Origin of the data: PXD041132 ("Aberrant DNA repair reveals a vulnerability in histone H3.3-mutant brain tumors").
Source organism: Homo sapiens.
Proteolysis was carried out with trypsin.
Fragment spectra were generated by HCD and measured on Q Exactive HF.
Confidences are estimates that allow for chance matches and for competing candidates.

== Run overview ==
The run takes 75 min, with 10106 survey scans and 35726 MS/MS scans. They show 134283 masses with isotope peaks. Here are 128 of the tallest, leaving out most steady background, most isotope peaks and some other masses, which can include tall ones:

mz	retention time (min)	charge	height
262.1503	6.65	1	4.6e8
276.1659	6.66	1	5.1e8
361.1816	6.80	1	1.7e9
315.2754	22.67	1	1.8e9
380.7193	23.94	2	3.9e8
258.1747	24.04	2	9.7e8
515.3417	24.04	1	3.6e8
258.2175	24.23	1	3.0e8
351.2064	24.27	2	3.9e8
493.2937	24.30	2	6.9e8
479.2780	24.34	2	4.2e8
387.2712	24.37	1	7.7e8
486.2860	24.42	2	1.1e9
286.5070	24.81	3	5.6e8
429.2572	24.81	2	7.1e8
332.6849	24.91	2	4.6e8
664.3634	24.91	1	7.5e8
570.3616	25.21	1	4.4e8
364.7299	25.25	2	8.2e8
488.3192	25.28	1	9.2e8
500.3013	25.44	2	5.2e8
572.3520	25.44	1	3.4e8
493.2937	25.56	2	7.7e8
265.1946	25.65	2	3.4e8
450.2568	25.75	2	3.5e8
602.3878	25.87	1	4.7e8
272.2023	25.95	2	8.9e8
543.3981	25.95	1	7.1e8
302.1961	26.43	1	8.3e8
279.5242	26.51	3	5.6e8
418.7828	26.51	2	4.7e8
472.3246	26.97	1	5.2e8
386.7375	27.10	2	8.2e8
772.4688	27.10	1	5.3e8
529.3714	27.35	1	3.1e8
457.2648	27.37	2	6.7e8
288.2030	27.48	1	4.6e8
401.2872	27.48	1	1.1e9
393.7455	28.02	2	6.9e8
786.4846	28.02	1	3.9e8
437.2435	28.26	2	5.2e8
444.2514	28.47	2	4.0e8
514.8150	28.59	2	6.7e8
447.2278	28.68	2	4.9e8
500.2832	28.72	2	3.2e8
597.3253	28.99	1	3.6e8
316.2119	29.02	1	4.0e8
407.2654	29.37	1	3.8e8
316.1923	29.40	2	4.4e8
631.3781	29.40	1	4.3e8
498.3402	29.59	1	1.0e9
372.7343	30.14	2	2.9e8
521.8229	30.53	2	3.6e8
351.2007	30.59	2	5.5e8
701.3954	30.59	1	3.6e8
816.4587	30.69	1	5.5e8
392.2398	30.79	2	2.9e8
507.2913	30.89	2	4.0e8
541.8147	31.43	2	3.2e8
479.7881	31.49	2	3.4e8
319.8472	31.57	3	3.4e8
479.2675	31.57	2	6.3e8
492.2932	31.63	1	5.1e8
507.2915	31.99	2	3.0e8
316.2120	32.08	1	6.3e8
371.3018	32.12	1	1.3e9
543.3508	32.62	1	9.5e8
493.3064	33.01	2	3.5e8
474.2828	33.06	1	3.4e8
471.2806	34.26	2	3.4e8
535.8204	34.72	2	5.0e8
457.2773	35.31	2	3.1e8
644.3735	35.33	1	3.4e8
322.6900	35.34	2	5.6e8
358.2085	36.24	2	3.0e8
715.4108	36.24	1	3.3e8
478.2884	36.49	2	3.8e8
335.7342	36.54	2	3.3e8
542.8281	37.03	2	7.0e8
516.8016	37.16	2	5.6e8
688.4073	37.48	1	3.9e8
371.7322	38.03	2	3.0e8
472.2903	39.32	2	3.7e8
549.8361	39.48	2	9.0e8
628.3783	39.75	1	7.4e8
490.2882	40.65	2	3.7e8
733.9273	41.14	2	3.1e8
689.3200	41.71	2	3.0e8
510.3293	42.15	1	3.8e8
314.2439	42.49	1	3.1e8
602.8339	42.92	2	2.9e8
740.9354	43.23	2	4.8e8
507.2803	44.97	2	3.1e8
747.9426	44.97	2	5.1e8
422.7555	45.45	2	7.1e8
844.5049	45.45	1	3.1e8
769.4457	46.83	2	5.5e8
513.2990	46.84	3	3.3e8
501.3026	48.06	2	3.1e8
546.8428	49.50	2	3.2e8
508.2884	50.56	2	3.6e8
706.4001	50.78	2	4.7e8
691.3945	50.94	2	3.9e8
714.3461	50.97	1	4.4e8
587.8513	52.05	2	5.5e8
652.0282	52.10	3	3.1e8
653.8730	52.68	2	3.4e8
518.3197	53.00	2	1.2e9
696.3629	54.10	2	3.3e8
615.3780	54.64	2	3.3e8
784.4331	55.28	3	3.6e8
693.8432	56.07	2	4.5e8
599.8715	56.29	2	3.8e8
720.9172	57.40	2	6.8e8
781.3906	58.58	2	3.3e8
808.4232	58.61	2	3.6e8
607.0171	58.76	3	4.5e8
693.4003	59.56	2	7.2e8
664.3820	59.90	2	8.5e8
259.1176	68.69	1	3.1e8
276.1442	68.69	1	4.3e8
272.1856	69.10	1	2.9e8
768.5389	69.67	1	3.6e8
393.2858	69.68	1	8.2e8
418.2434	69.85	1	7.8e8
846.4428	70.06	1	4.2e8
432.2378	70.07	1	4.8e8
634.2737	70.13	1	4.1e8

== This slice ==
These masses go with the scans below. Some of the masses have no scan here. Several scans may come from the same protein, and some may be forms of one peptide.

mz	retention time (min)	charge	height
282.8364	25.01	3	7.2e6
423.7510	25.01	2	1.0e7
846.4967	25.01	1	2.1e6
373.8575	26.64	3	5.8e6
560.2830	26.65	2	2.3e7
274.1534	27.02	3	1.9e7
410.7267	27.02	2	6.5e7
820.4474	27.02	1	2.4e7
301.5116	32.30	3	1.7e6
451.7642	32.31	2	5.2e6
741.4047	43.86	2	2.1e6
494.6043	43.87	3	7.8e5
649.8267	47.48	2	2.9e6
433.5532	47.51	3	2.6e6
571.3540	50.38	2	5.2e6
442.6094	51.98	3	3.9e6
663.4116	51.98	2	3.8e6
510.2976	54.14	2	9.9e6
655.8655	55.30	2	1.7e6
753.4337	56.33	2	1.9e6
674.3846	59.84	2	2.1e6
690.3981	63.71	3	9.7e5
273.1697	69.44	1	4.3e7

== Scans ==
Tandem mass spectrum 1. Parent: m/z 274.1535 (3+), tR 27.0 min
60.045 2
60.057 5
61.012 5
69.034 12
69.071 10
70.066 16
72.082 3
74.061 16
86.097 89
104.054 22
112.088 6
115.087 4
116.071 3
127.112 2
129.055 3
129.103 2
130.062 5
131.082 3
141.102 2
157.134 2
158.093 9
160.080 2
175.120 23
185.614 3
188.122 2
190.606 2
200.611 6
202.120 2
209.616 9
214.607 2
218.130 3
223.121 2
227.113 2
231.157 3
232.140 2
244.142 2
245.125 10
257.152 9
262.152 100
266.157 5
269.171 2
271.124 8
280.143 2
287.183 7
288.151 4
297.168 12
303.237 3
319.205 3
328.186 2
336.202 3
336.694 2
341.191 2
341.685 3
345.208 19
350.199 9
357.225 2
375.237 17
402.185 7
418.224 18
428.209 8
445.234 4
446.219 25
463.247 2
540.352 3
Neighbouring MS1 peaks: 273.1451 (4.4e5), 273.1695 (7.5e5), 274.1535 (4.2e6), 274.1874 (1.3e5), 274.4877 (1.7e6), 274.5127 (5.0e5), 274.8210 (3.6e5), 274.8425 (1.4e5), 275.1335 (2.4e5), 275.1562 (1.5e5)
Annotated peaks: [(175.120, "y1+"), (262.152, "y2+"), (375.237, "y3+"), (188.122, "y3++"), (345.208, "y6++"), (288.151, "b2+"), (446.219, "b4+"), (158.093, "y1-NH3+"), (244.142, "y2-H2O+"), (245.125, "y2-NH3+"), (357.225, "y3-H2O+"), (336.202, "y6-H2O++"), (336.694, "y6-NH3++"), (271.124, "b2-NH3+"), (428.209, "b4-H2O+"), (214.607, "b4-H2O++"), (418.224, "a4+"), (60.045, "S immonium"), (74.061, "T immonium"), (86.097, "L/I immonium"), (104.054, "M immonium"), (112.088, "R-NH3 immonium")]
Interpretation: MRGTISR
Posterior probability: 99%
Alternative assignments: none found
From: Small ribosomal subunit protein uS2 (RPSA, P08865) (or a close relative)

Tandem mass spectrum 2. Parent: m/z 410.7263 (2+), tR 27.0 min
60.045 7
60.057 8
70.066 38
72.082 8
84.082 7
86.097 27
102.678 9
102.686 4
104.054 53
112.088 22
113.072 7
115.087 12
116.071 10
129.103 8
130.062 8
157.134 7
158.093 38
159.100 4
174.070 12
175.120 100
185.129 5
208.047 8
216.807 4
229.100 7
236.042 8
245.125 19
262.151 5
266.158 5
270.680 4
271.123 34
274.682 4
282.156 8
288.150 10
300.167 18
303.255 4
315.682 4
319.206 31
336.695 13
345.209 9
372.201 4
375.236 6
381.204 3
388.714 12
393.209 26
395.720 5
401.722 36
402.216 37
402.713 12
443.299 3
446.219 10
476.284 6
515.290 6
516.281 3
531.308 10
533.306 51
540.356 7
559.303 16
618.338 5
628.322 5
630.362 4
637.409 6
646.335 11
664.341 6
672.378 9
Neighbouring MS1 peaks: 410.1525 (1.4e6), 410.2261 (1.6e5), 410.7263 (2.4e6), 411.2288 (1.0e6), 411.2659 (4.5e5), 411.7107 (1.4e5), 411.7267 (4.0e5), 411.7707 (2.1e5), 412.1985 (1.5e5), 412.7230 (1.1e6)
The same neutral mass as scan 1, in a different charge state and at about the same time. Shared peaks include that scan's b2+, b4+, y1+, y2+, y3+ and y6++.
Annotated peaks: [(175.120, "y1+"), (262.151, "y2+"), (375.236, "y3+"), (476.284, "y4+"), (533.306, "y5+"), (345.209, "y6++"), (288.150, "b2+"), (446.219, "b4+"), (559.303, "b5+"), (646.335, "b6+"), (158.093, "y1-NH3+"), (245.125, "y2-NH3+"), (515.290, "y5-H2O+"), (516.281, "y5-NH3+"), (672.378, "y6-NH3+"), (336.695, "y6-NH3++"), (271.123, "b2-NH3+"), (628.322, "b6-H2O+"), (531.308, "a5+"), (618.338, "a6+"), (401.722, "precursor-H2O++"), (402.216, "precursor-NH3++"), (60.045, "S immonium"), (86.097, "L/I immonium"), (104.054, "M immonium"), (112.088, "R-NH3 immonium")]
Interpretation: MRGTISR
Posterior probability: 99%
Alternative assignments: none found
From: Small ribosomal subunit protein uS2 (RPSA, P08865) (or a close relative)

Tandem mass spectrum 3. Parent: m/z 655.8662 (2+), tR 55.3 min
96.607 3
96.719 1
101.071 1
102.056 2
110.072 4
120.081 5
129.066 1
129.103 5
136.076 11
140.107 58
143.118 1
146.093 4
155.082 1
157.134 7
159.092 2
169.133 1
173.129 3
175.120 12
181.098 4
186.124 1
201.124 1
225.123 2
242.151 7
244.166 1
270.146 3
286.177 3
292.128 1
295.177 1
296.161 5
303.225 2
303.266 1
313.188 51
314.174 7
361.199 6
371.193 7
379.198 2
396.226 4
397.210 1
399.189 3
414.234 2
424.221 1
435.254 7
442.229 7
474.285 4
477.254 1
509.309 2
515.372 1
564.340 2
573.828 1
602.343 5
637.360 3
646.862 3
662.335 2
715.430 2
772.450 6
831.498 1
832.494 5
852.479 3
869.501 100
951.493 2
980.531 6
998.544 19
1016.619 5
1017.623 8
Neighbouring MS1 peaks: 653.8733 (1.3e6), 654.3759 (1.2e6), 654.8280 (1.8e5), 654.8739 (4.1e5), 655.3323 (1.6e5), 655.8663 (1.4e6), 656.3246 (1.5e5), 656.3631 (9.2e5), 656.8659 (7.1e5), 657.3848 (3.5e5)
Annotated peaks: [(175.120, "y1+"), (361.199, "y2+"), (474.285, "y3+"), (602.343, "y4+"), (715.430, "y5+"), (772.450, "y6+"), (869.501, "y7+"), (435.254, "y7++"), (998.544, "y8+"), (129.066, "b2+"), (313.188, "b3+"), (442.229, "b4+"), (270.146, "b5++"), (852.479, "y7-NH3+"), (980.531, "y8-H2O+"), (295.177, "b3-H2O+"), (296.161, "b3-NH3+"), (424.221, "b4-H2O+"), (101.071, "a2+"), (414.234, "a4+"), (646.862, "precursor-H2O++"), (155.082, "internal PG"), (242.151, "internal GK[+56.0262]"), (286.177, "internal K[+56.0262]E-CO"), (314.174, "internal K[+56.0262]E"), (371.193, "internal GK[+56.0262]E"), (396.226, "internal PGLQ"), (397.210, "internal EPGL"), (509.309, "internal PGLQI"), (102.056, "E immonium"), (159.092, "W immonium")]
Interpretation: AGK[+56.0262]EPGLQIWR
Posterior probability: 90%
Alternative assignments: none found
From: Gelsolin (GSN, P06396)

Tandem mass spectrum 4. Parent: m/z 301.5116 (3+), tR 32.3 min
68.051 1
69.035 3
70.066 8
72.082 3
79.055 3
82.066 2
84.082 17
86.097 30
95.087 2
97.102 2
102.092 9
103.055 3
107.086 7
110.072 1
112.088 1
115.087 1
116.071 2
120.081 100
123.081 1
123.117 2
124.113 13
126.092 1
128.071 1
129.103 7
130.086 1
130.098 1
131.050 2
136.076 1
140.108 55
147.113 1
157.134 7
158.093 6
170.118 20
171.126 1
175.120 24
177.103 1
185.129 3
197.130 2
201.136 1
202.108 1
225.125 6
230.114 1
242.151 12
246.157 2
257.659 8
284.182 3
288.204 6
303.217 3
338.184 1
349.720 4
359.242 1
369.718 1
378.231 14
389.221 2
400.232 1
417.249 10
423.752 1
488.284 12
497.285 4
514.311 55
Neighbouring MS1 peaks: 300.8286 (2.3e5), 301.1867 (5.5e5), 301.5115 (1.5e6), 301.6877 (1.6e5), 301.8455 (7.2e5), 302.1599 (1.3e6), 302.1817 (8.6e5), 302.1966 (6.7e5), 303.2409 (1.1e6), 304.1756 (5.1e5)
Annotated peaks: [(175.120, "y1+"), (303.217, "y2+"), (514.311, "y4+"), (257.659, "y4++"), (349.720, "y5++"), (378.231, "y6++"), (389.221, "b3+"), (158.093, "y1-NH3+"), (400.232, "y3-NH3+"), (497.285, "y4-NH3+"), (369.718, "y6-NH3++"), (177.103, "a2+"), (242.151, "internal GK[+56.0262]"), (70.066, "P immonium"), (84.082, "K-NH3 immonium"), (112.088, "R-NH3 immonium"), (120.081, "F immonium")]
Interpretation: FGK[+56.0262]PNKR
Posterior probability: 90%
Alternative assignments: none found
From: Hepatoma-derived growth factor (HDGF, P51858) (or a close relative)

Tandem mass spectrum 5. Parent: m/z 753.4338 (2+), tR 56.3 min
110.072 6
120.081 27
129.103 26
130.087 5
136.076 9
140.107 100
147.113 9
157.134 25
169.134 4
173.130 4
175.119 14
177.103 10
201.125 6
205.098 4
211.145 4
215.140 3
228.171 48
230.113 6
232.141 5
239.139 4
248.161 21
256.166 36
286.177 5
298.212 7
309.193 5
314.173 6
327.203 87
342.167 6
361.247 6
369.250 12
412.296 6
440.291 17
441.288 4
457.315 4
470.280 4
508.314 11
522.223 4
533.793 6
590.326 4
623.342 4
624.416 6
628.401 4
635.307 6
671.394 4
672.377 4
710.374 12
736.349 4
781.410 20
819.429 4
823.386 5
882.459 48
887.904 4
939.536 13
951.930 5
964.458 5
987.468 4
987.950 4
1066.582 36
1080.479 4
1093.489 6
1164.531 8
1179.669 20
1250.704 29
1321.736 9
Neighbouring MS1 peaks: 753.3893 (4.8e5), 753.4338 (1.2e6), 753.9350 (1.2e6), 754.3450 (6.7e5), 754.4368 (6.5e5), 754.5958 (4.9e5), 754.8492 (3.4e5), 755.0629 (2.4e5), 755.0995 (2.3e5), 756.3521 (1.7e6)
Annotated peaks: [(147.113, "y1+"), (248.161, "y2+"), (361.247, "y3+"), (508.314, "y4+"), (623.342, "y5+"), (710.374, "y6+"), (781.410, "y7+"), (882.459, "y8+"), (1066.582, "y9+"), (533.793, "y9++"), (1179.669, "y10+"), (1250.704, "y11+"), (1321.736, "y12+"), (256.166, "b2+"), (327.203, "b3+"), (440.291, "b4+"), (624.416, "b5+"), (129.103, "y1-H2O+"), (130.087, "y1-NH3+"), (239.139, "b2-NH3+"), (309.193, "b3-H2O+"), (157.134, "a1+"), (228.171, "a2+"), (412.296, "a4+"), (215.140, "internal IT"), (286.177, "internal K[+56.0262]T"), (298.212, "internal LK[+56.0262]"), (369.250, "internal ALK[+56.0262]"), (120.081, "F immonium")]
Interpretation: K[+56.0262]AALK[+56.0262]TASDFITK
Posterior probability: 90%
Alternative assignments: none found
From: Gelsolin (GSN, P06396)

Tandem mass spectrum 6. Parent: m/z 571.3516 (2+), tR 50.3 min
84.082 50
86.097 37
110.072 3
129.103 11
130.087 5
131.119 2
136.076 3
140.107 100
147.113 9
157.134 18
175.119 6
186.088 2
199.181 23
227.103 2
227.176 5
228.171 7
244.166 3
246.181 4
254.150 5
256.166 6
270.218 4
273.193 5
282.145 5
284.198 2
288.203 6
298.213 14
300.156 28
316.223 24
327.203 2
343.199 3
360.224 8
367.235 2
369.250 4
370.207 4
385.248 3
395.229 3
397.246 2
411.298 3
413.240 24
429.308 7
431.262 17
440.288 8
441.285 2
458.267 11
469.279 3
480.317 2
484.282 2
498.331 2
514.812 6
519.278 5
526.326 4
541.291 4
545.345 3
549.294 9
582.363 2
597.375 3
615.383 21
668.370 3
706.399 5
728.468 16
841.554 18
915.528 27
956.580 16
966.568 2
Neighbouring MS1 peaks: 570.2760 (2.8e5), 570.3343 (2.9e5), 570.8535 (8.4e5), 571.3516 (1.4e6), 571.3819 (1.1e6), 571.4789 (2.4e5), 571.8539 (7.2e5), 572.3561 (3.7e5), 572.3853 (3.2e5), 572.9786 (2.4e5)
Annotated peaks: [(175.119, "y1+"), (288.203, "y2+"), (545.345, "y4+"), (915.528, "y8+"), (458.267, "y8++"), (514.812, "y9++"), (227.176, "b2+"), (284.198, "b3+"), (413.240, "b4+"), (526.326, "b5+"), (395.229, "b4-H2O+"), (199.181, "a2+"), (385.248, "a4+"), (498.331, "a5+"), (282.145, "internal IGE-H2O"), (300.156, "internal IGE"), (84.082, "K-NH3 immonium"), (86.097, "L/I immonium")]
Interpretation: LIGELAKEIR
Posterior probability: 99%
Alternative assignments: none found
From: Protein S100-A13 (S100A13, Q99584)

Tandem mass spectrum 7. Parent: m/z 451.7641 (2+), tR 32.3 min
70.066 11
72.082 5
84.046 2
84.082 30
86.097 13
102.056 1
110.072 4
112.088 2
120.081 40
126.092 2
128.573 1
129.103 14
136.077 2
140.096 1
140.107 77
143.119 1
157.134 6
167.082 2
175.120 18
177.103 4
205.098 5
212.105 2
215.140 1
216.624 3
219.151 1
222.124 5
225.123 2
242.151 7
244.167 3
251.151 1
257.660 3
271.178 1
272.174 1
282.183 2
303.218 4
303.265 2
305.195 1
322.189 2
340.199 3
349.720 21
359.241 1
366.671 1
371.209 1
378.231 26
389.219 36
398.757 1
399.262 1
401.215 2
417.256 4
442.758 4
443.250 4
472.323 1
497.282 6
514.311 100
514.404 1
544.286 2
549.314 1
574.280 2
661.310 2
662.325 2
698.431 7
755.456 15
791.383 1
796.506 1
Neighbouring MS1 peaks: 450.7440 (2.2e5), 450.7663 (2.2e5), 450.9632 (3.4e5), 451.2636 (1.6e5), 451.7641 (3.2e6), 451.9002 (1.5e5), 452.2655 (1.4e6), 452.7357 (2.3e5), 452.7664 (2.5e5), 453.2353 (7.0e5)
Same neutral mass as scan 4, in a different charge state and at about the same time. The peaks in common include that scan's b3+, y1+, y2+, y4+, y4++, y5++ and y6++.
Annotated peaks: [(175.120, "y1+"), (303.218, "y2+"), (417.256, "y3+"), (514.311, "y4+"), (257.660, "y4++"), (698.431, "y5+"), (349.720, "y5++"), (755.456, "y6+"), (378.231, "y6++"), (205.098, "b2+"), (389.219, "b3+"), (497.282, "y4-NH3+"), (371.209, "b3-H2O+"), (177.103, "a2+"), (442.758, "precursor-H2O++"), (443.250, "precursor-NH3++"), (212.105, "internal PN"), (242.151, "internal GK[+56.0262]"), (282.183, "internal K[+56.0262]P"), (340.199, "internal PNK"), (70.066, "P immonium"), (84.082, "K-NH3 immonium"), (112.088, "R-NH3 immonium"), (120.081, "F immonium")]
Interpretation: FGK[+56.0262]PNKR
Posterior probability: 90%
Alternative assignments: none found
From: Hepatoma-derived growth factor (HDGF, P51858) (or a close relative)

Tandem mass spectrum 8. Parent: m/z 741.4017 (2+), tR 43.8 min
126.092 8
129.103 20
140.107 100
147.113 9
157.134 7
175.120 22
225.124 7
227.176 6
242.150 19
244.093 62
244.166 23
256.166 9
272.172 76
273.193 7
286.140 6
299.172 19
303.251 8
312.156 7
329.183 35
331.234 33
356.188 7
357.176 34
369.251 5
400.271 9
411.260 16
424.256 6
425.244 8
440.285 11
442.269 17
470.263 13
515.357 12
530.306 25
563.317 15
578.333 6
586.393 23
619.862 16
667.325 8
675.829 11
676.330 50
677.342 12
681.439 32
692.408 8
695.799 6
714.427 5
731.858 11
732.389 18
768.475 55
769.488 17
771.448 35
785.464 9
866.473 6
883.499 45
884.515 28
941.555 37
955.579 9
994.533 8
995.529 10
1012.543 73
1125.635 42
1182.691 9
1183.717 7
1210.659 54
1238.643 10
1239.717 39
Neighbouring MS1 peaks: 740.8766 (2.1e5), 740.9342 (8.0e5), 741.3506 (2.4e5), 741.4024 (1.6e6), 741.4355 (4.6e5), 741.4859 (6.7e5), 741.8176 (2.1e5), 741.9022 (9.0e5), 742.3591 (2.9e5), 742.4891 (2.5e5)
Annotated peaks: [(147.113, "y1+"), (244.166, "y2+"), (400.271, "y3+"), (681.439, "y5+"), (768.475, "y6+"), (883.499, "y7+"), (1012.543, "y8+"), (1125.635, "y9+"), (563.317, "y9++"), (619.862, "y10++"), (244.093, "b3+"), (357.176, "b4+"), (470.263, "b5+"), (1238.643, "b11+"), (129.103, "y1-H2O+"), (866.473, "y7-NH3+"), (994.533, "y8-H2O+"), (995.529, "y8-NH3+"), (329.183, "a4+"), (442.269, "a5+"), (732.389, "precursor-H2O++"), (286.140, "internal GDL")]
Interpretation: AGDLLEDSPK[+56.0262]RPK
Posterior probability: 90%
Alternative assignments: none found
From: Hepatoma-derived growth factor (HDGF, P51858)

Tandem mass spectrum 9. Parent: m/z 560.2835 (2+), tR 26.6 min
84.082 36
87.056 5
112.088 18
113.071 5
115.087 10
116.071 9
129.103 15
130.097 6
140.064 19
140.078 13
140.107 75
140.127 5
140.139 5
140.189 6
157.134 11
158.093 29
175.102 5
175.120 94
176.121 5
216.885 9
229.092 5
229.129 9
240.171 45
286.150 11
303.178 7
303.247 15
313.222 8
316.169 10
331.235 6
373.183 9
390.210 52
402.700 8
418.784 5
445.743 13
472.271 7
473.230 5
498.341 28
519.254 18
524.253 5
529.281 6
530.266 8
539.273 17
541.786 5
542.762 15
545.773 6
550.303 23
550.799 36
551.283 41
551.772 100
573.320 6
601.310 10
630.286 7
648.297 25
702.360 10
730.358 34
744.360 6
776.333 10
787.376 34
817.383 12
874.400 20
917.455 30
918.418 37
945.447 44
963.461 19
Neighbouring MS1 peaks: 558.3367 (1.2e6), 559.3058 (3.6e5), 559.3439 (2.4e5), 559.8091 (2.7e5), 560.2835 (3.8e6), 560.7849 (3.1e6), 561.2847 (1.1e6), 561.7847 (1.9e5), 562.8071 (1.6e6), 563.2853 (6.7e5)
Annotated peaks: [(175.120, "y1+"), (303.178, "y3+"), (390.210, "y4+"), (519.254, "y5+"), (648.297, "y6+"), (402.700, "y7++"), (316.169, "b2+"), (472.271, "b3+"), (601.310, "b4+"), (730.358, "b5+"), (817.383, "b6+"), (945.447, "b8+"), (473.230, "b8++"), (158.093, "y1-NH3+"), (229.129, "y2-NH3+"), (286.150, "y3-NH3+"), (373.183, "y4-NH3+"), (630.286, "y6-H2O+"), (787.376, "y7-NH3+"), (918.418, "y8-NH3+"), (157.134, "a1+"), (573.320, "a4+"), (702.360, "a5+"), (917.455, "a8+"), (551.283, "precursor-H2O++"), (551.772, "precursor-NH3++"), (112.088, "R-NH3 immonium"), (176.121, "y1+ isotope")]
Interpretation: K[+56.0262]MREESGAR
Posterior probability: 85%
Alternative assignments: something unlisted [15%]
From: Poly(rC)-binding protein 2 (PCBP2, Q15366) (or a close relative)

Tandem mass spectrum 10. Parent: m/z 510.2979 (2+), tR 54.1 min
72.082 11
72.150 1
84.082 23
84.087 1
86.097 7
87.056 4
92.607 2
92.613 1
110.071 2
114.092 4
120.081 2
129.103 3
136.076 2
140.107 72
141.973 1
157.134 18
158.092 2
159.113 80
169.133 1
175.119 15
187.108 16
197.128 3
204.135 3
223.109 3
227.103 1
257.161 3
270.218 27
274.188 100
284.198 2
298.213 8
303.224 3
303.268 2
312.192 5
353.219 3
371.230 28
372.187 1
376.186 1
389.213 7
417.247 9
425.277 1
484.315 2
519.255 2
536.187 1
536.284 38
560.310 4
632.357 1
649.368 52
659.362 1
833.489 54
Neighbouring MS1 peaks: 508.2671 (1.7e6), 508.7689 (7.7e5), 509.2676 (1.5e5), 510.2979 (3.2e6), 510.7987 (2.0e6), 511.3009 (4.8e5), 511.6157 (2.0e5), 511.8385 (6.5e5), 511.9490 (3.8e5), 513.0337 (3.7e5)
Annotated peaks: [(175.119, "y1+"), (274.188, "y2+"), (389.213, "y3+"), (536.284, "y4+"), (649.368, "y5+"), (833.489, "y6+"), (417.247, "y6++"), (187.108, "b2+"), (371.230, "b3+"), (484.315, "b4+"), (158.092, "y1-NH3+"), (257.161, "y2-NH3+"), (372.187, "y3-NH3+"), (519.255, "y4-NH3+"), (353.219, "b3-H2O+"), (159.113, "a2+"), (270.218, "internal K[+56.0262]I-CO"), (284.198, "internal VK[+56.0262]"), (298.213, "internal K[+56.0262]I"), (376.186, "internal IFD"), (560.310, "internal K[+56.0262]IFD"), (72.082, "V immonium"), (86.097, "L/I immonium"), (120.081, "F immonium")]
Interpretation: SVK[+56.0262]IFDVR
Posterior probability: 90%
Alternative assignments: none found
From: Protein SEC13 homolog (SEC13, P55735)

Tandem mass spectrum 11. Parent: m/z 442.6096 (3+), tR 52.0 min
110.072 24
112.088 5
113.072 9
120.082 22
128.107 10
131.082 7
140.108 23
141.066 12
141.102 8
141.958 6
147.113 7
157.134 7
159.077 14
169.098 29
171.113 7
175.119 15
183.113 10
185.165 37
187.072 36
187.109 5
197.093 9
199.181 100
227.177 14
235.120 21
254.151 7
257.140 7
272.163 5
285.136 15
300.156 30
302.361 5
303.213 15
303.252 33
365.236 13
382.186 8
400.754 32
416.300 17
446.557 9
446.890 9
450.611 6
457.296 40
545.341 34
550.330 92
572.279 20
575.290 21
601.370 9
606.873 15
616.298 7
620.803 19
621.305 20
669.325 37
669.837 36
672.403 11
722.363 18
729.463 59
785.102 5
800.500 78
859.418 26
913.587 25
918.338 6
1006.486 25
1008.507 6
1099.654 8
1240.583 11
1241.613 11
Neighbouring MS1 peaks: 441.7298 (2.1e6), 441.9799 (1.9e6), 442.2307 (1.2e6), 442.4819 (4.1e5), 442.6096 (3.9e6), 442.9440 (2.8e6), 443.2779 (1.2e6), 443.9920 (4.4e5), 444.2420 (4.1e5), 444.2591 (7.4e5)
Compared with scan 6, the neutral mass is about 184.12 Da heavier. The peaks in common include that scan's b2+. Moved by the same mass, divided by the ion's charge: that scan's y4+ to 729.463 (y5+ here), y8+ to 1099.654 (y9+ here), y8++ to 550.330 (y9++ here), y9++ to 606.873 (y10++ here).
Annotated peaks: [(147.113, "y1+"), (303.213, "y2+"), (416.300, "y3+"), (545.341, "y4+"), (729.463, "y5+"), (365.236, "y5++"), (800.500, "y6+"), (400.754, "y6++"), (913.587, "y7+"), (457.296, "y7++"), (1099.654, "y9+"), (550.330, "y9++"), (606.873, "y10++"), (227.177, "b2+"), (199.181, "a2+"), (159.077, "internal GE-CO"), (171.113, "internal IG"), (187.072, "internal GE"), (300.156, "internal IGE"), (112.088, "R-NH3 immonium")]
Interpretation: LIGELAK[+56.0262]EIRK
Posterior probability: 90%
Alternative assignments: none found
From: Protein S100-A13 (S100A13, Q99584)

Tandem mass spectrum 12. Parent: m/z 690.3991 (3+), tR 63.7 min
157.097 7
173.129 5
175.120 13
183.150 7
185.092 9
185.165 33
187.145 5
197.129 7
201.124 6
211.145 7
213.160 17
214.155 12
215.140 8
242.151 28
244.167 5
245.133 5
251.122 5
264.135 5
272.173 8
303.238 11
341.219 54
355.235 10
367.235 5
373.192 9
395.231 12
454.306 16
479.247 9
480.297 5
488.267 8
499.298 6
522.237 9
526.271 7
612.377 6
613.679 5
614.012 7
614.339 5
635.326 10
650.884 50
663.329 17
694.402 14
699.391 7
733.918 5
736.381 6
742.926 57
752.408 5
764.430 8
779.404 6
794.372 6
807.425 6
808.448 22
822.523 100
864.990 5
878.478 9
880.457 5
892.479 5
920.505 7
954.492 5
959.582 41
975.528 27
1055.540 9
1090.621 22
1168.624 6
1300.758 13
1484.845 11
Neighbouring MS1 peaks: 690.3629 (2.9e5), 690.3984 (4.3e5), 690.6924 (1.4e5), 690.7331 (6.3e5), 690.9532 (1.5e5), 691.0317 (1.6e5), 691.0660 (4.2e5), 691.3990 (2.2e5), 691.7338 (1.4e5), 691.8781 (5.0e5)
Annotated peaks: [(175.120, "y1+"), (272.173, "y2+"), (499.298, "y4+"), (822.523, "y7+"), (959.582, "y8+"), (480.297, "y8++"), (1090.621, "y9+"), (1300.758, "y11+"), (650.884, "y11++"), (694.402, "y12++"), (1484.845, "y13+"), (742.926, "y13++"), (808.448, "y14++"), (864.990, "y15++"), (213.160, "b2+"), (341.219, "b3+"), (454.306, "b4+"), (733.918, "y13-H2O++"), (920.505, "y16-NH3++"), (752.408, "b7-NH3+"), (185.165, "a2+"), (157.097, "internal PS-CO"), (183.150, "internal PI-CO"), (185.092, "internal PS"), (211.145, "internal PI"), (214.155, "internal IQ-CO"), (242.151, "internal IQ"), (245.133, "internal LM"), (355.235, "internal IQL"), (373.192, "internal QLM"), (395.231, "internal PSPI"), (479.247, "internal PIMH"), (526.271, "internal PSPIM"), (663.329, "internal PSPIMH")]
Interpretation: VIQLMPSPIMHPLILNPR
Posterior probability: 99%
Alternative assignments: none found
From: Transcription factor ETV6 (ETV6, P41212)

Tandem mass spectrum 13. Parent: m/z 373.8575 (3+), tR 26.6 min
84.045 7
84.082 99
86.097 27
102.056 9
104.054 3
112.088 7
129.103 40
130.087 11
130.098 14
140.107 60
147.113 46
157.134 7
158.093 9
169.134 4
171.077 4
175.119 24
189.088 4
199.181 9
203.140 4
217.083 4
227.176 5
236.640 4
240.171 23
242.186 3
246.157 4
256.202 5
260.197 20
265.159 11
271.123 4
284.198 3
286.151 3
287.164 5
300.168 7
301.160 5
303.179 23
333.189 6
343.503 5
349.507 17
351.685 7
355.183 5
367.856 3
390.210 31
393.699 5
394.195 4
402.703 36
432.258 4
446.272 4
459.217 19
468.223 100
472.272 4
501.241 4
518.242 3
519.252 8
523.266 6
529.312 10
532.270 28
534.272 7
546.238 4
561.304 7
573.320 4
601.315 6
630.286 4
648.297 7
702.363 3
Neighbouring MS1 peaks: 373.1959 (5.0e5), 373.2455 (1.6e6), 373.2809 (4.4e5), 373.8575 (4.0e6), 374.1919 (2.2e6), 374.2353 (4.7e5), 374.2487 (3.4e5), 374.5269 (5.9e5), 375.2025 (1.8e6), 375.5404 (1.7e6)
Same neutral mass as scan 9, at another charge and at about the same time. Recurring here: that scan's b3+, b4+, y1+, y3+, y4+, y5+, y6+ and y7++.
Annotated peaks: [(175.119, "y1+"), (246.157, "y2+"), (303.179, "y3+"), (390.210, "y4+"), (519.252, "y5+"), (648.297, "y6+"), (402.703, "y7++"), (468.223, "y8++"), (472.272, "b3+"), (236.640, "b3++"), (601.315, "b4+"), (301.160, "b4++"), (158.093, "y1-NH3+"), (286.151, "y3-NH3+"), (501.241, "y5-H2O+"), (630.286, "y6-H2O+"), (393.699, "y7-H2O++"), (459.217, "y8-H2O++"), (157.134, "a1+"), (573.320, "a4+"), (367.856, "precursor-H2O+++"), (546.238, "internal MREE"), (84.045, "E-H2O immonium"), (102.056, "E immonium"), (104.054, "M immonium"), (112.088, "R-NH3 immonium")]
Interpretation: K[+56.0262]MREESGAR
Posterior probability: 75%
Alternative assignments: [+56.0262]-KMREESGAR [10%]
Same sequence; the site is what is uncertain.
From: Poly(rC)-binding protein 2 (PCBP2, Q15366) (or a close relative)

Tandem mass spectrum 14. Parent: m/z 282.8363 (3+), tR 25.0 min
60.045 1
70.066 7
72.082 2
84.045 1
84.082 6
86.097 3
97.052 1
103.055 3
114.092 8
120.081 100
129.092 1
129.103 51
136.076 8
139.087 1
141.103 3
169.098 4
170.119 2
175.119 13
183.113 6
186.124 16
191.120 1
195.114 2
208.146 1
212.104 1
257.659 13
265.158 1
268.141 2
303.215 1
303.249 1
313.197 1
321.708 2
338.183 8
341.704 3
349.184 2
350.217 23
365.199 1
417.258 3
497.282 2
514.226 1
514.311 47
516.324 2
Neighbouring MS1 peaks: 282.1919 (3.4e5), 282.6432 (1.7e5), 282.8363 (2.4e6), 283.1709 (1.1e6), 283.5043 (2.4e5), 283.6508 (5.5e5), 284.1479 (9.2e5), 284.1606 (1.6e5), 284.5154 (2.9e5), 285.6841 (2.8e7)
Compared with scan 4, this peptide measures about 56.03 Da lighter. Recurring here: that scan's y1+, y2+, y4+ and y4++. Moved by the same mass, divided by the ion's charge: scan 4's y5++ to 321.708, y6++ to 350.217.
Annotated peaks: [(175.119, "y1+"), (303.215, "y2+"), (417.258, "y3+"), (514.311, "y4+"), (257.659, "y4++"), (321.708, "y5++"), (350.217, "y6++"), (497.282, "y4-NH3+"), (313.197, "y5-NH3++"), (341.704, "y6-NH3++"), (186.124, "internal GK"), (212.104, "internal PN"), (70.066, "P immonium"), (84.082, "K-NH3 immonium"), (120.081, "F immonium")]
Interpretation: FGKPNKR
Posterior probability: 99%
Alternative assignments: none found
From: Hepatoma-derived growth factor (HDGF, P51858) (or a close relative)

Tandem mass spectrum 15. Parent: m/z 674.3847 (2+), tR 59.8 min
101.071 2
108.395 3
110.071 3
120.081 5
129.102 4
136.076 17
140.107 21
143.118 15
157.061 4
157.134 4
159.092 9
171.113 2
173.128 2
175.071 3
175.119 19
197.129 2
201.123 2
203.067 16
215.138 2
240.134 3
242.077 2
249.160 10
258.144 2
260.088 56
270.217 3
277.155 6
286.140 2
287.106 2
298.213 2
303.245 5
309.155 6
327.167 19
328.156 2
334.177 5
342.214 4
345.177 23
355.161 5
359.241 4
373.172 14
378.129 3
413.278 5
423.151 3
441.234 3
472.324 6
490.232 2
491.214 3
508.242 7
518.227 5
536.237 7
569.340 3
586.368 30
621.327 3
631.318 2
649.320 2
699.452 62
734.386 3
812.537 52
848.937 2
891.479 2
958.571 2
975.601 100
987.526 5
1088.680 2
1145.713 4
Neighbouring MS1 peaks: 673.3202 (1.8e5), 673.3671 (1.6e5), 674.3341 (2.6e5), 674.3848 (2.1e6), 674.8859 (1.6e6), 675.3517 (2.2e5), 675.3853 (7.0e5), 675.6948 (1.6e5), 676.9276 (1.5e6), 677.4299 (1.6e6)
Annotated peaks: [(175.119, "y1+"), (359.241, "y2+"), (472.324, "y3+"), (586.368, "y4+"), (699.452, "y5+"), (812.537, "y6+"), (975.601, "y7+"), (1088.680, "y8+"), (1145.713, "y9+"), (203.067, "b2+"), (260.088, "b3+"), (373.172, "b4+"), (536.237, "b5+"), (649.320, "b6+"), (342.214, "y2-NH3+"), (569.340, "y4-NH3+"), (958.571, "y7-NH3+"), (242.077, "b3-H2O+"), (355.161, "b4-H2O+"), (518.227, "b5-H2O+"), (175.071, "a2+"), (345.177, "a4+"), (508.242, "a5+"), (621.327, "a6+"), (143.118, "internal GI-CO"), (171.113, "internal GI"), (249.160, "internal IY-CO"), (270.217, "internal LK[+56.0262]-CO"), (277.155, "internal IY"), (286.140, "internal DGI"), (298.213, "internal LK[+56.0262]"), (334.177, "internal GIY"), (136.076, "Y immonium")]
Interpretation: SDGIYIINLK[+56.0262]R
Posterior probability: 90%
Alternative assignments: none found
From: Small ribosomal subunit protein uS2 (RPSA, P08865) (or a close relative)

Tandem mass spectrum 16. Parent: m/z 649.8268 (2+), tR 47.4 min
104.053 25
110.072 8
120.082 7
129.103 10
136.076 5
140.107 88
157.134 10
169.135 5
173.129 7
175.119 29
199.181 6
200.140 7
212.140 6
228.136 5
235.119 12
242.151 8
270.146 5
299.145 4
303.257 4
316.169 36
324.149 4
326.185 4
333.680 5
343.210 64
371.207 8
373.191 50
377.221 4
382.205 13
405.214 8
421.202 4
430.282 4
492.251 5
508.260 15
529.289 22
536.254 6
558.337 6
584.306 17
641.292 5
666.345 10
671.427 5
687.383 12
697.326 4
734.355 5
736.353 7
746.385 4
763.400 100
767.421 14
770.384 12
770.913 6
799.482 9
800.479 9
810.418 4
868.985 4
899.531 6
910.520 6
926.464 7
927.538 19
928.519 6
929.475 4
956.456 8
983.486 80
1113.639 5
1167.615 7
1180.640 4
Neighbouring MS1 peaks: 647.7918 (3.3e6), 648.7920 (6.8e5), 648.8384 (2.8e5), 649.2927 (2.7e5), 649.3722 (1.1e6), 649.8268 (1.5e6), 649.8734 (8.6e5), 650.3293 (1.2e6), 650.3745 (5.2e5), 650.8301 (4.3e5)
Annotated peaks: [(175.119, "y1+"), (343.210, "y3+"), (529.289, "y4+"), (666.345, "y5+"), (333.680, "y5++"), (763.400, "y6+"), (382.205, "y6++"), (926.464, "y7+"), (983.486, "y8+"), (492.251, "y8++"), (1167.615, "y9+"), (584.306, "y9++"), (316.169, "b2+"), (373.191, "b3+"), (536.254, "b4+"), (326.185, "y3-NH3+"), (299.145, "b2-NH3+"), (508.260, "a4+"), (235.119, "internal PH"), (242.151, "internal K[+56.0262]G"), (324.149, "internal HW"), (405.214, "internal K[+56.0262]GY"), (421.202, "internal PHW"), (104.053, "M immonium"), (110.072, "H immonium"), (136.076, "Y immonium")]
Interpretation: MK[+56.0262]GYPHWPAR
Posterior probability: 90%
Alternative assignments: none found
From: Hepatoma-derived growth factor (HDGF, P51858) (or a close relative)

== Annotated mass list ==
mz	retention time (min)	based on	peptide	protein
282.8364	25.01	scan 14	FGKPNKR	HDGF (or a close relative)
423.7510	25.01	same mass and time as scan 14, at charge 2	FGKPNKR	HDGF (or a close relative)
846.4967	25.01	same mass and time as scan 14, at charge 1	FGKPNKR	HDGF (or a close relative)
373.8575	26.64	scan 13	K[+56.0262]MREESGAR (site uncertain)	PCBP2 (or a close relative)
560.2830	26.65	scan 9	K[+56.0262]MREESGAR	PCBP2 (or a close relative)
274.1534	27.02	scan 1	MRGTISR	RPSA (or a close relative)
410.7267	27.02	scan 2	MRGTISR	RPSA (or a close relative)
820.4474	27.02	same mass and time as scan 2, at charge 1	MRGTISR	RPSA (or a close relative)
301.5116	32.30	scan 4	FGK[+56.0262]PNKR	HDGF (or a close relative)
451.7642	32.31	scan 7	FGK[+56.0262]PNKR	HDGF (or a close relative)
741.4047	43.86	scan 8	AGDLLEDSPK[+56.0262]RPK	HDGF
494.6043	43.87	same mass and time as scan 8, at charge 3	AGDLLEDSPK[+56.0262]RPK	HDGF
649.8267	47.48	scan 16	MK[+56.0262]GYPHWPAR	HDGF (or a close relative)
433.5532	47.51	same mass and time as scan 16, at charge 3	MK[+56.0262]GYPHWPAR	HDGF (or a close relative)
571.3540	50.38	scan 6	LIGELAKEIR	S100A13
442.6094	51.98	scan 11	LIGELAK[+56.0262]EIRK	S100A13
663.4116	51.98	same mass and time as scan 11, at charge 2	LIGELAK[+56.0262]EIRK	S100A13
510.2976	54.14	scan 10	SVK[+56.0262]IFDVR	SEC13
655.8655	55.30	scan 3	AGK[+56.0262]EPGLQIWR	GSN
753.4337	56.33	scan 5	K[+56.0262]AALK[+56.0262]TASDFITK	GSN
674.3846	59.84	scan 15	SDGIYIINLK[+56.0262]R	RPSA (or a close relative)
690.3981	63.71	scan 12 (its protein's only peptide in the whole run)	VIQLMPSPIMHPLILNPR	ETV6 (rests on one peptide)
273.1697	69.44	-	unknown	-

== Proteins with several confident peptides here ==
- Scans 1, 2 and 15: 2 peptides of Small ribosomal subunit protein uS2 (RPSA, P08865). These scans cover residues 43-53 and 185-191 of its 295 residues. Each could also come from a close relative.
- Scans 3 and 5: 2 peptides of Gelsolin (GSN, P06396). These scans cover residues 62-72 and 356-368 of its 782 residues.
- Scans 4, 7, 8, 14 and 16: 3 peptides of Hepatoma-derived growth factor (HDGF, P51858). These scans cover residues 20-29, 73-79 and 158-170 of its 240 residues. 2 of the peptides could also come from a close relative.
- Scans 6 and 11: 2 peptides of Protein S100-A13 (S100A13, Q99584). These scans cover residues 79-89 of its 98 residues.